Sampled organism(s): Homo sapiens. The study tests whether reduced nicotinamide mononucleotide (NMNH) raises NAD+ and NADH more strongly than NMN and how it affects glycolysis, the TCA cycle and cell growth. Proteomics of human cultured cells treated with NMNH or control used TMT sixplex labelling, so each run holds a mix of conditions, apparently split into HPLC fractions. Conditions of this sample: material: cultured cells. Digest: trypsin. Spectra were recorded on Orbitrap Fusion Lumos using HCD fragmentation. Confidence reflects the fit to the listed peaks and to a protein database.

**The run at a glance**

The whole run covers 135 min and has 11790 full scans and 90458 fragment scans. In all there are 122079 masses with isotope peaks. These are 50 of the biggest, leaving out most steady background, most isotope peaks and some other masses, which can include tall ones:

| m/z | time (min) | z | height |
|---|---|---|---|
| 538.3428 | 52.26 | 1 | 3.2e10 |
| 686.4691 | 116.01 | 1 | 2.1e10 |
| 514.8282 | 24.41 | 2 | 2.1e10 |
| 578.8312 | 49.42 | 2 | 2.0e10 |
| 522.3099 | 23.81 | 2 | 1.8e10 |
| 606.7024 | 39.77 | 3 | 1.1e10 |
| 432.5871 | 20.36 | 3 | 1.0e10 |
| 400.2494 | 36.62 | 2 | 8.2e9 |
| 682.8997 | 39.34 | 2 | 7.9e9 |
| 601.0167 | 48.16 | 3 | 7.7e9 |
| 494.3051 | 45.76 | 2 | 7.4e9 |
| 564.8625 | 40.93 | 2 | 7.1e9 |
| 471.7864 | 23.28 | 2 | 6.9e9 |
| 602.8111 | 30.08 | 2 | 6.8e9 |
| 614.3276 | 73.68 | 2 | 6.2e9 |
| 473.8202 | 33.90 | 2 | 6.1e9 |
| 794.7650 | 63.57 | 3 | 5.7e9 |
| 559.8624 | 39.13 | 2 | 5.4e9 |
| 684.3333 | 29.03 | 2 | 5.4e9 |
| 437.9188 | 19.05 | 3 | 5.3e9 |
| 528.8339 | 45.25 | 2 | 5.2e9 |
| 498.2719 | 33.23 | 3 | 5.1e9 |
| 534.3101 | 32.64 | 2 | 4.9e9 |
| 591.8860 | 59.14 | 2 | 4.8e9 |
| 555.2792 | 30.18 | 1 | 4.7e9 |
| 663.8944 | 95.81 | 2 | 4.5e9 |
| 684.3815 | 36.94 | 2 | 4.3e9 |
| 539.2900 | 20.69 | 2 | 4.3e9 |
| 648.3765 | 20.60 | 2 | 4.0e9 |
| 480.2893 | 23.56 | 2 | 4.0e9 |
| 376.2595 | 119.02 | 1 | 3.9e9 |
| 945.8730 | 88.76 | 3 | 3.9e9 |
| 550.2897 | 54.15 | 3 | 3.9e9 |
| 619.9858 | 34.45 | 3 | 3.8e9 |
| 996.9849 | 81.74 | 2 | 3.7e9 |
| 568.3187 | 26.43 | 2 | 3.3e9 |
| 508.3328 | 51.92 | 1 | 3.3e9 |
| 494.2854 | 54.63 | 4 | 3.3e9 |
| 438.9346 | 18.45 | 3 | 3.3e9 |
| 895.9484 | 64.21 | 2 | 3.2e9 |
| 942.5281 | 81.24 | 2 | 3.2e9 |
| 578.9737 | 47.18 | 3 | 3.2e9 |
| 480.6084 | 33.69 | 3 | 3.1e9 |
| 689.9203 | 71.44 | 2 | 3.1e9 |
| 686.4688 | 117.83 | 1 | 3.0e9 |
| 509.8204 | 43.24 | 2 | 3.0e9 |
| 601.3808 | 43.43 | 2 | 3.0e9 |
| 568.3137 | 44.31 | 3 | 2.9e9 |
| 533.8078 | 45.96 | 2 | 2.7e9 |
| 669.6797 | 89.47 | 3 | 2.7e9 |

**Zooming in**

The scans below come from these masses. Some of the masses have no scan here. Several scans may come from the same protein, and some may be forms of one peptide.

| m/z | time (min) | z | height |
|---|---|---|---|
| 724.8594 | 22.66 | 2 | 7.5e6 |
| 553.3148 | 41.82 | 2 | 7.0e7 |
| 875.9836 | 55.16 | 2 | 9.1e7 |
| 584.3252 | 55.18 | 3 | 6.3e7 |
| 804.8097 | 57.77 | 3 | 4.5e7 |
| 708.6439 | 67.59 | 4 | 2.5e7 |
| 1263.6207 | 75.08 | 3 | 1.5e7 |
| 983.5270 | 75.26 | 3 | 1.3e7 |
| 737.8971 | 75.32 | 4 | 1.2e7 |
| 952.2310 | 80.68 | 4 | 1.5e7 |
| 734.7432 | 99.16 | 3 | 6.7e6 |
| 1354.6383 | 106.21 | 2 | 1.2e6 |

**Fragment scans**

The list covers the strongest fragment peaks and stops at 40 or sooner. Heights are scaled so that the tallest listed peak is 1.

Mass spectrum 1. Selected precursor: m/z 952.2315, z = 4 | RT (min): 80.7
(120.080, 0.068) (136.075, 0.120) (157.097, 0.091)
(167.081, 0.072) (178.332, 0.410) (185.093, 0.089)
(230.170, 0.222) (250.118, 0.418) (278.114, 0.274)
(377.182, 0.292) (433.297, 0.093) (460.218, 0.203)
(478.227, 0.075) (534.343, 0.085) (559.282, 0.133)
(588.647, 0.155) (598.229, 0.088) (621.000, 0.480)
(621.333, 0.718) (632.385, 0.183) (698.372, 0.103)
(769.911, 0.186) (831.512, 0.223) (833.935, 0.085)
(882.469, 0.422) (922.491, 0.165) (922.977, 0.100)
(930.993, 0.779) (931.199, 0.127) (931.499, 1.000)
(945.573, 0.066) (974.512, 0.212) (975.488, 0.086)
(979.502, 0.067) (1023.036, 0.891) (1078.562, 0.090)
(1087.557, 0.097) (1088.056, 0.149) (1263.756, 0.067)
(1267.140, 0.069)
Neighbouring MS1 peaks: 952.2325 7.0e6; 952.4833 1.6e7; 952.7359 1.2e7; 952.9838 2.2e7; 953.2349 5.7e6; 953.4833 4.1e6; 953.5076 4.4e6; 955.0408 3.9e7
Best hit: NYVTVMQNNPLTSGLEPSPPQC(+57.02)DYIRPSLTGK(+229.16)
Est. probability: 90%
Protein: SH2/SH3 adapter protein NCK1 (NCK1, P16333)
Labelled peaks:
(120.080, 0.068)[unassigned] (136.075, 0.120)[imm. Y] (157.097, 0.091)[internal PS-CO]
(167.081, 0.072)[internal PS-H2O] (178.332, 0.410)[unassigned] (185.093, 0.089)[internal PS]
(230.170, 0.222)[whole tag] (250.118, 0.418)[a2+] (278.114, 0.274)[b2+]
(377.182, 0.292)[b3+] (433.297, 0.093)[y2+] (460.218, 0.203)[b4-H2O+]
(478.227, 0.075)[b4+] (534.343, 0.085)[y3+] (559.282, 0.133)[b5-H2O+]
(588.647, 0.155)[y13+++] (598.229, 0.088)[internal PPQC(+57.02)D] (621.000, 0.480)[y14+++]
(621.333, 0.718)[y14+++ iso1] (632.385, 0.183)[y9++] (698.372, 0.103)[unassigned]
(769.911, 0.186)[y11++] (831.512, 0.223)[y6+] (833.935, 0.085)[y12++]
(882.469, 0.422)[y13++] (922.491, 0.165)[unassigned] (922.977, 0.100)[unassigned]
(930.993, 0.779)[y14++] (931.199, 0.127)[unassigned] (931.499, 1.000)[y14++ iso1]
(945.573, 0.066)[unassigned] (974.512, 0.212)[y15++] (975.488, 0.086)[unassigned]
(979.502, 0.067)[unassigned] (1023.036, 0.891)[y16++] (1078.562, 0.090)[y17-H2O++]
(1087.557, 0.097)[y17++] (1088.056, 0.149)[y17++ iso1] (1263.756, 0.067)[y9+]
(1267.140, 0.069)[unassigned]

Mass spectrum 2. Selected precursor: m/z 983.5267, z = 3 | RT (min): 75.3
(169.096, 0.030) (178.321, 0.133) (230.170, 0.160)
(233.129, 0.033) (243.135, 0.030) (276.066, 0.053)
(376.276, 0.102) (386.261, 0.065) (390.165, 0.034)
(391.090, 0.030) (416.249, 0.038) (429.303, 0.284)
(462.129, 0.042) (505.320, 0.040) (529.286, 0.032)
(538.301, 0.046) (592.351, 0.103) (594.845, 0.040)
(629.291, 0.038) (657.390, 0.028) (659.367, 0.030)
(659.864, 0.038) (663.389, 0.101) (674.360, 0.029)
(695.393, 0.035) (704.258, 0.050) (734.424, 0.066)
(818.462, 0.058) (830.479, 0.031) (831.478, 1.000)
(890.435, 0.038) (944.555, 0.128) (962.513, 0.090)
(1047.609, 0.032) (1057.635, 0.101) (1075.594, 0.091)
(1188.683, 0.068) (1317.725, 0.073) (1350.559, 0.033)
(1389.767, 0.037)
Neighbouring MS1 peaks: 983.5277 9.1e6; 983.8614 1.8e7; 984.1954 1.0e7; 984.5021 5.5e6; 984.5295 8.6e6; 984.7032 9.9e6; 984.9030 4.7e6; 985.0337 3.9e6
Best hit: AK(+229.16)PYEGSILEADC(+57.02)DILIPAASEK(+229.16)
Est. probability: 99%
Protein: Glutamate dehydrogenase 1, mitochondrial (GLUD1, P00367)
Labelled peaks:
(169.096, 0.030)[internal PA] (178.321, 0.133)[unassigned] (230.170, 0.160)[whole tag]
(233.129, 0.033)[unassigned] (243.135, 0.030)[internal LE] (276.066, 0.053)[internal DC(+57.02)]
(376.276, 0.102)[y1+] (386.261, 0.065)[unassigned] (390.165, 0.034)[internal PYE]
(391.090, 0.030)[internal DC(+57.02)D] (416.249, 0.038)[unassigned] (429.303, 0.284)[b2+]
(462.129, 0.042)[internal ADC(+57.02)D] (505.320, 0.040)[y2+] (529.286, 0.032)[unassigned]
(538.301, 0.046)[b8++] (592.351, 0.103)[y3+] (594.845, 0.040)[b9++]
(629.291, 0.038)[unassigned] (657.390, 0.028)[unassigned] (659.367, 0.030)[b10++]
(659.864, 0.038)[b10++ iso1] (663.389, 0.101)[y4+] (674.360, 0.029)[unassigned]
(695.393, 0.035)[unassigned] (704.258, 0.050)[unassigned] (734.424, 0.066)[y5+]
(818.462, 0.058)[b5+] (830.479, 0.031)[unassigned] (831.478, 1.000)[y6+]
(890.435, 0.038)[unassigned] (944.555, 0.128)[y7+] (962.513, 0.090)[b7+]
(1047.609, 0.032)[a8+] (1057.635, 0.101)[unassigned] (1075.594, 0.091)[b8+]
(1188.683, 0.068)[b9+] (1317.725, 0.073)[b10+] (1350.559, 0.033)[unassigned]
(1389.767, 0.037)[unassigned]

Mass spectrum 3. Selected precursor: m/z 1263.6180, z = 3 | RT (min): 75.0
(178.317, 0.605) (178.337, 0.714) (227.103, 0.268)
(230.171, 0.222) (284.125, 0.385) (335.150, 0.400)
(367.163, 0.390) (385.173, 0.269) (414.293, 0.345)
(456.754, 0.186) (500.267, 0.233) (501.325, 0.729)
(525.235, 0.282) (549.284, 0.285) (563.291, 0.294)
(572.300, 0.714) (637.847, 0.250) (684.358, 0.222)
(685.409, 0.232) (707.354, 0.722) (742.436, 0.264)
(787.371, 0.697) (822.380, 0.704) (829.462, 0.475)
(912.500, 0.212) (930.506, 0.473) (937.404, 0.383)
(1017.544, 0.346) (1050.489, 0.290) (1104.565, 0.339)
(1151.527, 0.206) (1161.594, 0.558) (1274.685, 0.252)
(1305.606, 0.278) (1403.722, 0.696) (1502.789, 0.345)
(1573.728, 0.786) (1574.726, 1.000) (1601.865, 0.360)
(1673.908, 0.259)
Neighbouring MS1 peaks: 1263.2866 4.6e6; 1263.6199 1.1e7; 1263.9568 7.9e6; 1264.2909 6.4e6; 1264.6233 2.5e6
Best hit: unidentified
Some peaks fit a peptide that may have been co-isolated: (+229.16)-LASPSGSTSSGLEVVAPEGTSAPGGGPGTLDDSATIC(+57.02)R/3 at m/z 1263.29, with y2+ (335.150); b2+ (414.293); b3+ (501.325); y4+ (549.284); b5+ (685.409); y6+ (707.354); y7+ (822.380); b7+ (829.462); b8+ (930.506); y8+ (937.404); b9+ (1017.544); y9+ (1050.489); b11+ (1161.594); b12+ (1274.685); y12+ (1305.606); b13+ (1403.722); b14+ (1502.789); y16+ (1573.728); b15+ (1601.865)

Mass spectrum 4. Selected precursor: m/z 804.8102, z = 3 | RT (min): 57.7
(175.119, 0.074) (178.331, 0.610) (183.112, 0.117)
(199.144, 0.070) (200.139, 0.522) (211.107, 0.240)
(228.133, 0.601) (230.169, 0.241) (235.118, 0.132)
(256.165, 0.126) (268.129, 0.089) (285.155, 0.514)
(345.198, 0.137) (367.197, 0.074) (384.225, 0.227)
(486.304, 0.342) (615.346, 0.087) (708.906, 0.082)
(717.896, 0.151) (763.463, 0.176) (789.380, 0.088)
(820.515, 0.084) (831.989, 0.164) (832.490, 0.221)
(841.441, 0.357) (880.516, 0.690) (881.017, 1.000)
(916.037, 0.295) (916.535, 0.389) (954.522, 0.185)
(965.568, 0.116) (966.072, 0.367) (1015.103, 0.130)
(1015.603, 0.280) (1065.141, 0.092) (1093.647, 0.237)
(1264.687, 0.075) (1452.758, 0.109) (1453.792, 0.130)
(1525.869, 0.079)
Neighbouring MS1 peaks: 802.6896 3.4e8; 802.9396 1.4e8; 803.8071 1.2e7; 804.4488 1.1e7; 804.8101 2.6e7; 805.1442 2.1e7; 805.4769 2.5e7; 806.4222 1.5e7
Best hit: NLGVVVAPHTLK(+229.16)LPEEPITR
Est. probability: 99%
Protein: Large ribosomal subunit protein bL9m (MRPL9, Q9BYD2)
Labelled peaks:
(175.119, 0.074)[y1+] (178.331, 0.610)[unassigned] (183.112, 0.117)[unassigned]
(199.144, 0.070)[internal VV] (200.139, 0.522)[a2+] (211.107, 0.240)[b2-NH3+]
(228.133, 0.601)[b2+] (230.169, 0.241)[whole tag] (235.118, 0.132)[internal PH]
(256.165, 0.126)[internal GVV] (268.129, 0.089)[b3-NH3+] (285.155, 0.514)[b3+]
(345.198, 0.137)[unassigned] (367.197, 0.074)[b4-NH3+] (384.225, 0.227)[b4+]
(486.304, 0.342)[y4+] (615.346, 0.087)[y5+] (708.906, 0.082)[unassigned]
(717.896, 0.151)[unassigned] (763.463, 0.176)[y11++] (789.380, 0.088)[unassigned]
(820.515, 0.084)[unassigned] (831.989, 0.164)[y12++] (832.490, 0.221)[y12++ iso1]
(841.441, 0.357)[y7+] (880.516, 0.690)[y13++] (881.017, 1.000)[y13++ iso1]
(916.037, 0.295)[y14++] (916.535, 0.389)[y14++ iso1] (954.522, 0.185)[y8+]
(965.568, 0.116)[y15++] (966.072, 0.367)[unassigned] (1015.103, 0.130)[y16++]
(1015.603, 0.280)[y16++ iso1] (1065.141, 0.092)[unassigned] (1093.647, 0.237)[unassigned]
(1264.687, 0.075)[unassigned] (1452.758, 0.109)[unassigned] (1453.792, 0.130)[unassigned]
(1525.869, 0.079)[unassigned]

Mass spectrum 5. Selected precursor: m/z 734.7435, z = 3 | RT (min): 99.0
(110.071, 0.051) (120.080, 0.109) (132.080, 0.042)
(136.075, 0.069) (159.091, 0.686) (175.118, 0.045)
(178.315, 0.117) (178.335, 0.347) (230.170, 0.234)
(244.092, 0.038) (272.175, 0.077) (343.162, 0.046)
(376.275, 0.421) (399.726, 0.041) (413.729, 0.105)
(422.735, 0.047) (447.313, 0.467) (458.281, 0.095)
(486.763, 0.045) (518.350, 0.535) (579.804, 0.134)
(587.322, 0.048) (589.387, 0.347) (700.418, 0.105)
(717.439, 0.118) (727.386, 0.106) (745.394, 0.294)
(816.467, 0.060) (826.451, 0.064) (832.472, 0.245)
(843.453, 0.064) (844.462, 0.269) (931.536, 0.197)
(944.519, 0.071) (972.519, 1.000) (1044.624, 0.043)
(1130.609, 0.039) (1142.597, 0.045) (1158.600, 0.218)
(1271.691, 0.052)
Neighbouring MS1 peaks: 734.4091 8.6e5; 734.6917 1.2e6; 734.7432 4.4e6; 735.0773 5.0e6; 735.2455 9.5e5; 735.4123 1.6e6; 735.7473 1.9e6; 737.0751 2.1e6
Best hit: (+229.16)-LDEGTVQWIVDQAAAK(+229.16)
Est. probability: 99%
Protein: Myotubularin-related protein 5 (SBF1, O95248)
Labelled peaks:
(110.071, 0.051)[unassigned] (120.080, 0.109)[unassigned] (132.080, 0.042)[unassigned]
(136.075, 0.069)[unassigned] (159.091, 0.686)[imm. W] (175.118, 0.045)[unassigned]
(178.315, 0.117)[unassigned] (178.335, 0.347)[unassigned] (230.170, 0.234)[whole tag]
(244.092, 0.038)[internal DQ] (272.175, 0.077)[unassigned] (343.162, 0.046)[internal VDQ]
(376.275, 0.421)[y1+] (399.726, 0.041)[unassigned] (413.729, 0.105)[unassigned]
(422.735, 0.047)[unassigned] (447.313, 0.467)[y2+] (458.281, 0.095)[b2+]
(486.763, 0.045)[unassigned] (518.350, 0.535)[y3+] (579.804, 0.134)[unassigned]
(587.322, 0.048)[b3+] (589.387, 0.347)[y4+] (700.418, 0.105)[y5-NH3+]
(717.439, 0.118)[y5+] (727.386, 0.106)[b5-H2O+] (745.394, 0.294)[b5+]
(816.467, 0.060)[a6+] (826.451, 0.064)[b6-H2O+] (832.472, 0.245)[y6+]
(843.453, 0.064)[unassigned] (844.462, 0.269)[b6+] (931.536, 0.197)[y7+]
(944.519, 0.071)[a7+] (972.519, 1.000)[b7+] (1044.624, 0.043)[y8+]
(1130.609, 0.039)[a8+] (1142.597, 0.045)[unassigned] (1158.600, 0.218)[b8+]
(1271.691, 0.052)[b9+]

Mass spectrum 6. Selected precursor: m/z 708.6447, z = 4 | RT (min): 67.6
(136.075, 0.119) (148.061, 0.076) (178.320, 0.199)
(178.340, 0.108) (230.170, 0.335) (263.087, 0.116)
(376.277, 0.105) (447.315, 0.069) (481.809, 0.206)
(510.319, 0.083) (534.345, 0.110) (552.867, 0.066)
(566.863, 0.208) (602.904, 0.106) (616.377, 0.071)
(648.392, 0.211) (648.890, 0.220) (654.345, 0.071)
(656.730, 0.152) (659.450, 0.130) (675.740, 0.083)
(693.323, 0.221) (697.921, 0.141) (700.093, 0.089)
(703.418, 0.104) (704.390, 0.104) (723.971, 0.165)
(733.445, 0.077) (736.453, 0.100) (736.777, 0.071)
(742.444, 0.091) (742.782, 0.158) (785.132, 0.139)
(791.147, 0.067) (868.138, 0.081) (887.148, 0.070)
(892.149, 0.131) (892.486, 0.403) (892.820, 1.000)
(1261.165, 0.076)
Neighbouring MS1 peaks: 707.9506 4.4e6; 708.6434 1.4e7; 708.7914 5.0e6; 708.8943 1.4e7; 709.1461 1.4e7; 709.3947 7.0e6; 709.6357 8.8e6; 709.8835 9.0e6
Best hit: (+229.16)-FNYMAEREDELSLIK(+229.16)GTK(+229.16)
Est. probability: 90%
Protein: SH2/SH3 adapter protein NCK1 (NCK1, P16333)
Labelled peaks:
(136.075, 0.119)[imm. Y] (148.061, 0.076)[unassigned] (178.320, 0.199)[unassigned]
(178.340, 0.108)[unassigned] (230.170, 0.335)[whole tag] (263.087, 0.116)[unassigned]
(376.277, 0.105)[y1+] (447.315, 0.069)[unassigned] (481.809, 0.206)[unassigned]
(510.319, 0.083)[unassigned] (534.345, 0.110)[y3+] (552.867, 0.066)[unassigned]
(566.863, 0.208)[unassigned] (602.904, 0.106)[y7++] (616.377, 0.071)[y12+++]
(648.392, 0.211)[unassigned] (648.890, 0.220)[unassigned] (654.345, 0.071)[b3+]
(656.730, 0.152)[unassigned] (659.450, 0.130)[y8++] (675.740, 0.083)[unassigned]
(693.323, 0.221)[b9++] (697.921, 0.141)[unassigned] (700.093, 0.089)[unassigned]
(703.418, 0.104)[unassigned] (704.390, 0.104)[precursor-NH3++++] (723.971, 0.165)[y9++]
(733.445, 0.077)[unassigned] (736.453, 0.100)[unassigned] (736.777, 0.071)[unassigned]
(742.444, 0.091)[unassigned] (742.782, 0.158)[unassigned] (785.132, 0.139)[unassigned]
(791.147, 0.067)[unassigned] (868.138, 0.081)[unassigned] (887.148, 0.070)[unassigned]
(892.149, 0.131)[unassigned] (892.486, 0.403)[unassigned] (892.820, 1.000)[unassigned]
(1261.165, 0.076)[unassigned]

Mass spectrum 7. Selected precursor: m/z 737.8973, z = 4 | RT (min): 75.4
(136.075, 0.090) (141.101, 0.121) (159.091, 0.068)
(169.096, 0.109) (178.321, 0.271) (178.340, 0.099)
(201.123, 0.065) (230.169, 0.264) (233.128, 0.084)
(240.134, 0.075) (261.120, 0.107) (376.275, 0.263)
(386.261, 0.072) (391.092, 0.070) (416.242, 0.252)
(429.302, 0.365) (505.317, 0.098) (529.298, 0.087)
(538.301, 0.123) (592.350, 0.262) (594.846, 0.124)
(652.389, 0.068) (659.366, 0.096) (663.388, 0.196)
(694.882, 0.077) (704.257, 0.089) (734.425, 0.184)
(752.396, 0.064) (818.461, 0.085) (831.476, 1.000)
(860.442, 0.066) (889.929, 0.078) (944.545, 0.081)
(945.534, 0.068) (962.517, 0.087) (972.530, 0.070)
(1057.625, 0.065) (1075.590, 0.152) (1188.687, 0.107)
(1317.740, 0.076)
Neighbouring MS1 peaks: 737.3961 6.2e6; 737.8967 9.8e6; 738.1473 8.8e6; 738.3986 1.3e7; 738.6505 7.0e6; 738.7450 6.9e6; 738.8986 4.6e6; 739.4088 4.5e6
The same neutral mass as scan 2, in a different charge state and at about the same time. The peaks in common include scan 2's b10+, b10++, y1+, y2+, y3+, y4+, y5+ and y6+.
Best hit: AK(+229.16)PYEGSILEADC(+57.02)DILIPAASEK(+229.16)
Est. probability: 98%
Protein: Glutamate dehydrogenase 1, mitochondrial (GLUD1, P00367)
Labelled peaks:
(136.075, 0.090)[imm. Y] (141.101, 0.121)[internal PA-CO] (159.091, 0.068)[unassigned]
(169.096, 0.109)[internal PA] (178.321, 0.271)[unassigned] (178.340, 0.099)[unassigned]
(201.123, 0.065)[internal SI] (230.169, 0.264)[whole tag] (233.128, 0.084)[unassigned]
(240.134, 0.075)[internal PAA] (261.120, 0.107)[unassigned] (376.275, 0.263)[y1+]
(386.261, 0.072)[unassigned] (391.092, 0.070)[internal DC(+57.02)D] (416.242, 0.252)[y6++]
(429.302, 0.365)[b2+] (505.317, 0.098)[y2+] (529.298, 0.087)[b8-H2O++]
(538.301, 0.123)[b8++] (592.350, 0.262)[y3+] (594.846, 0.124)[b9++]
(652.389, 0.068)[unassigned] (659.366, 0.096)[b10++] (663.388, 0.196)[y4+]
(694.882, 0.077)[b11++] (704.257, 0.089)[unassigned] (734.425, 0.184)[y5+]
(752.396, 0.064)[b12++] (818.461, 0.085)[b5+] (831.476, 1.000)[y6+]
(860.442, 0.066)[unassigned] (889.929, 0.078)[b14++] (944.545, 0.081)[unassigned]
(945.534, 0.068)[unassigned] (962.517, 0.087)[b7+] (972.530, 0.070)[unassigned]
(1057.625, 0.065)[unassigned] (1075.590, 0.152)[b8+] (1188.687, 0.107)[b9+]
(1317.740, 0.076)[b10+]

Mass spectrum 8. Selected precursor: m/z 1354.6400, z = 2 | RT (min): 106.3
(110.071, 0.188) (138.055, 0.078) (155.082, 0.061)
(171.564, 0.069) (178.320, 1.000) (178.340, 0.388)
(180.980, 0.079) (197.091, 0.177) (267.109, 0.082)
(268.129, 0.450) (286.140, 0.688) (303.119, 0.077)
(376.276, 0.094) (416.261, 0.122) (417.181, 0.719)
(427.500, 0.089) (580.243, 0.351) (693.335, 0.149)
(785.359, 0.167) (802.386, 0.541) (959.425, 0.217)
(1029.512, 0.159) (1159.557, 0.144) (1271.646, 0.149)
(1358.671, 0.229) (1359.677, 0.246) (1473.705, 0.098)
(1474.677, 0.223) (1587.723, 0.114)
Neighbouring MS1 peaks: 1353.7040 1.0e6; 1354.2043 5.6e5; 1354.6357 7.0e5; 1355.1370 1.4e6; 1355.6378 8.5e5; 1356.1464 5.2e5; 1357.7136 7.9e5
Best hit: (+42.01)-ATAMYLEHYLDSIENLPC(+57.02)ELQR
Est. probability: 99%
Protein: Inhibitor of growth protein 5 (ING5, Q8WYH8)
Labelled peaks:
(110.071, 0.188)[imm. H] (138.055, 0.078)[unassigned] (155.082, 0.061)[unassigned]
(171.564, 0.069)[unassigned] (178.320, 1.000)[unassigned] (178.340, 0.388)[unassigned]
(180.980, 0.079)[unassigned] (197.091, 0.177)[b2-H2O+] (267.109, 0.082)[internal EH]
(268.129, 0.450)[b3-H2O+] (286.140, 0.688)[b3+] (303.119, 0.077)[unassigned]
(376.276, 0.094)[unassigned] (416.261, 0.122)[y3+] (417.181, 0.719)[b4+]
(427.500, 0.089)[unassigned] (580.243, 0.351)[b5+] (693.335, 0.149)[b6+]
(785.359, 0.167)[y6-NH3+] (802.386, 0.541)[y6+] (959.425, 0.217)[b8+]
(1029.512, 0.159)[y8+] (1159.557, 0.144)[unassigned] (1271.646, 0.149)[y10+]
(1358.671, 0.229)[y11+] (1359.677, 0.246)[y11+ iso1] (1473.705, 0.098)[y12+]
(1474.677, 0.223)[unassigned] (1587.723, 0.114)[unassigned]

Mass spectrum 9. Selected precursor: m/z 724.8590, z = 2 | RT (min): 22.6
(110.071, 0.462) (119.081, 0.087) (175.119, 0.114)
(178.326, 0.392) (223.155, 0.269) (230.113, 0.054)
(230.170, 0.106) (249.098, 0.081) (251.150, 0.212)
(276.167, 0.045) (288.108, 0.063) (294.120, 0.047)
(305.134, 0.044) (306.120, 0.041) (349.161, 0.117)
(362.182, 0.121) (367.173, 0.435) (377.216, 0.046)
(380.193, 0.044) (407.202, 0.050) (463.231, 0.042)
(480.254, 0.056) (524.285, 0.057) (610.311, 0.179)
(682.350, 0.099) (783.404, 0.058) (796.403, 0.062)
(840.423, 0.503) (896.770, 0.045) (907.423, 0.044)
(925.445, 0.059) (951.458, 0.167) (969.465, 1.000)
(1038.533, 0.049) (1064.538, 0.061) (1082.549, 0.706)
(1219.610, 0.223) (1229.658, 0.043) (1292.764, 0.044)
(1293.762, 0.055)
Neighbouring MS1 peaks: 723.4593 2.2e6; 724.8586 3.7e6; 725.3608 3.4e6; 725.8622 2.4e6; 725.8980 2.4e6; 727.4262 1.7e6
Best hit: TQHLEGTGTFTTR
Est. probability: 99%
Protein: Protein TANC1 (TANC1, Q9C0D5)
Labelled peaks:
(110.071, 0.462)[imm. H] (119.081, 0.087)[unassigned] (175.119, 0.114)[y1+]
(178.326, 0.392)[unassigned] (223.155, 0.269)[internal HL-CO] (230.113, 0.054)[b2+]
(230.170, 0.106)[unassigned] (249.098, 0.081)[unassigned] (251.150, 0.212)[internal HL]
(276.167, 0.045)[y2+] (288.108, 0.063)[unassigned] (294.120, 0.047)[unassigned]
(305.134, 0.044)[unassigned] (306.120, 0.041)[unassigned] (349.161, 0.117)[b3-H2O+]
(362.182, 0.121)[internal HLE-H2O] (367.173, 0.435)[b3+] (377.216, 0.046)[y3+]
(380.193, 0.044)[internal HLE] (407.202, 0.050)[unassigned] (463.231, 0.042)[b9++]
(480.254, 0.056)[b4+] (524.285, 0.057)[y4+] (610.311, 0.179)[y11++]
(682.350, 0.099)[y6+] (783.404, 0.058)[y7+] (796.403, 0.062)[unassigned]
(840.423, 0.503)[y8+] (896.770, 0.045)[unassigned] (907.423, 0.044)[b9-H2O+]
(925.445, 0.059)[b9+] (951.458, 0.167)[y9-H2O+] (969.465, 1.000)[y9+]
(1038.533, 0.049)[unassigned] (1064.538, 0.061)[y10-H2O+] (1082.549, 0.706)[y10+]
(1219.610, 0.223)[y11+] (1229.658, 0.043)[unassigned] (1292.764, 0.044)[unassigned]
(1293.762, 0.055)[unassigned]

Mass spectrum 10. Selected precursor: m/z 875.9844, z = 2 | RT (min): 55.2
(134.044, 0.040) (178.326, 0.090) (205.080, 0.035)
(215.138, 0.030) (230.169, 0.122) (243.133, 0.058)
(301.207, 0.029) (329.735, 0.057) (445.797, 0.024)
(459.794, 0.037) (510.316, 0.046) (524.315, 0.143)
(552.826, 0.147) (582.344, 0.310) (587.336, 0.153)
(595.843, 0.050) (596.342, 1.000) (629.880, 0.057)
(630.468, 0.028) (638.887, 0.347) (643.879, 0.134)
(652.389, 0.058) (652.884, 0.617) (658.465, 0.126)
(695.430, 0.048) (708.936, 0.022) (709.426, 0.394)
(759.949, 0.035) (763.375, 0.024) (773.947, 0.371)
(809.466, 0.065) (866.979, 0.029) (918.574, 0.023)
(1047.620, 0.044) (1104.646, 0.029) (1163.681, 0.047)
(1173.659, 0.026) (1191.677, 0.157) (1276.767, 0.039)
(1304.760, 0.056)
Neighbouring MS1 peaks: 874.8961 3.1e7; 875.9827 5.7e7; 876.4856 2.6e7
Best hit: (+229.16)-AK(+229.16)PYEGSILEAD
Est. probability: 99%
Protein: Glutamate dehydrogenase 1, mitochondrial (GLUD1, P00367)
Labelled peaks:
(134.044, 0.040)[y1+] (178.326, 0.090)[unassigned] (205.080, 0.035)[y2+]
(215.138, 0.030)[internal LE-CO] (230.169, 0.122)[whole tag] (243.133, 0.058)[internal LE]
(301.207, 0.029)[b1+] (329.735, 0.057)[unassigned] (445.797, 0.024)[unassigned]
(459.794, 0.037)[unassigned] (510.316, 0.046)[unassigned] (524.315, 0.143)[unassigned]
(552.826, 0.147)[b6++] (582.344, 0.310)[unassigned] (587.336, 0.153)[b7-H2O++]
(595.843, 0.050)[unassigned] (596.342, 1.000)[b7++] (629.880, 0.057)[unassigned]
(630.468, 0.028)[a2+] (638.887, 0.347)[unassigned] (643.879, 0.134)[b8-H2O++]
(652.389, 0.058)[unassigned] (652.884, 0.617)[b8++] (658.465, 0.126)[b2+]
(695.430, 0.048)[unassigned] (708.936, 0.022)[unassigned] (709.426, 0.394)[b9++]
(759.949, 0.035)[unassigned] (763.375, 0.024)[unassigned] (773.947, 0.371)[b10++]
(809.466, 0.065)[b11++] (866.979, 0.029)[precursor-H2O++] (918.574, 0.023)[b4+]
(1047.620, 0.044)[b5+] (1104.646, 0.029)[b6+] (1163.681, 0.047)[a7+]
(1173.659, 0.026)[b7-H2O+] (1191.677, 0.157)[b7+] (1276.767, 0.039)[a8+]
(1304.760, 0.056)[b8+]

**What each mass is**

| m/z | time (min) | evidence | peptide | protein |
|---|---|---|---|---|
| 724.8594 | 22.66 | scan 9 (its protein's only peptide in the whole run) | TQHLEGTGTFTTR | TANC1 (rests on one peptide) |
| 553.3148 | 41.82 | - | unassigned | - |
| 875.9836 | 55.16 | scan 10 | (+229.16)-AK(+229.16)PYEGSILEAD | GLUD1 |
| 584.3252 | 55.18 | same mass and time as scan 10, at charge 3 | (+229.16)-AK(+229.16)PYEGSILEAD | GLUD1 |
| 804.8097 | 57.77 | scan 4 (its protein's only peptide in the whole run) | NLGVVVAPHTLK(+229.16)LPEEPITR | MRPL9 (rests on one peptide) |
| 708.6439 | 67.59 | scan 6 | (+229.16)-FNYMAEREDELSLIK(+229.16)GTK(+229.16) | NCK1 |
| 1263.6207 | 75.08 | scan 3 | unassigned | - |
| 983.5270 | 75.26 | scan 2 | AK(+229.16)PYEGSILEADC(+57.02)DILIPAASEK(+229.16) | GLUD1 |
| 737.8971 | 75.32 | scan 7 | AK(+229.16)PYEGSILEADC(+57.02)DILIPAASEK(+229.16) | GLUD1 |
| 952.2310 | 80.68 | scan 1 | NYVTVMQNNPLTSGLEPSPPQC(+57.02)DYIRPSLTGK(+229.16) | NCK1 |
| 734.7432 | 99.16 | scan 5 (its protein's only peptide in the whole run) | (+229.16)-LDEGTVQWIVDQAAAK(+229.16) | SBF1 (rests on one peptide) |
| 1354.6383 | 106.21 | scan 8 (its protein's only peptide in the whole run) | (+42.01)-ATAMYLEHYLDSIENLPC(+57.02)ELQR | ING5 (rests on one peptide) |

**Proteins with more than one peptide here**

- Scans 1 and 6: 2 peptides of SH2/SH3 adapter protein NCK1 (NCK1, P16333). These scans cover residues 115-132 and 245-276 of its 377 residues.
- Scans 2, 7 and 10: 2 peptides of Glutamate dehydrogenase 1, mitochondrial (GLUD1, P00367). These scans cover residues 364-386 of its 558 residues.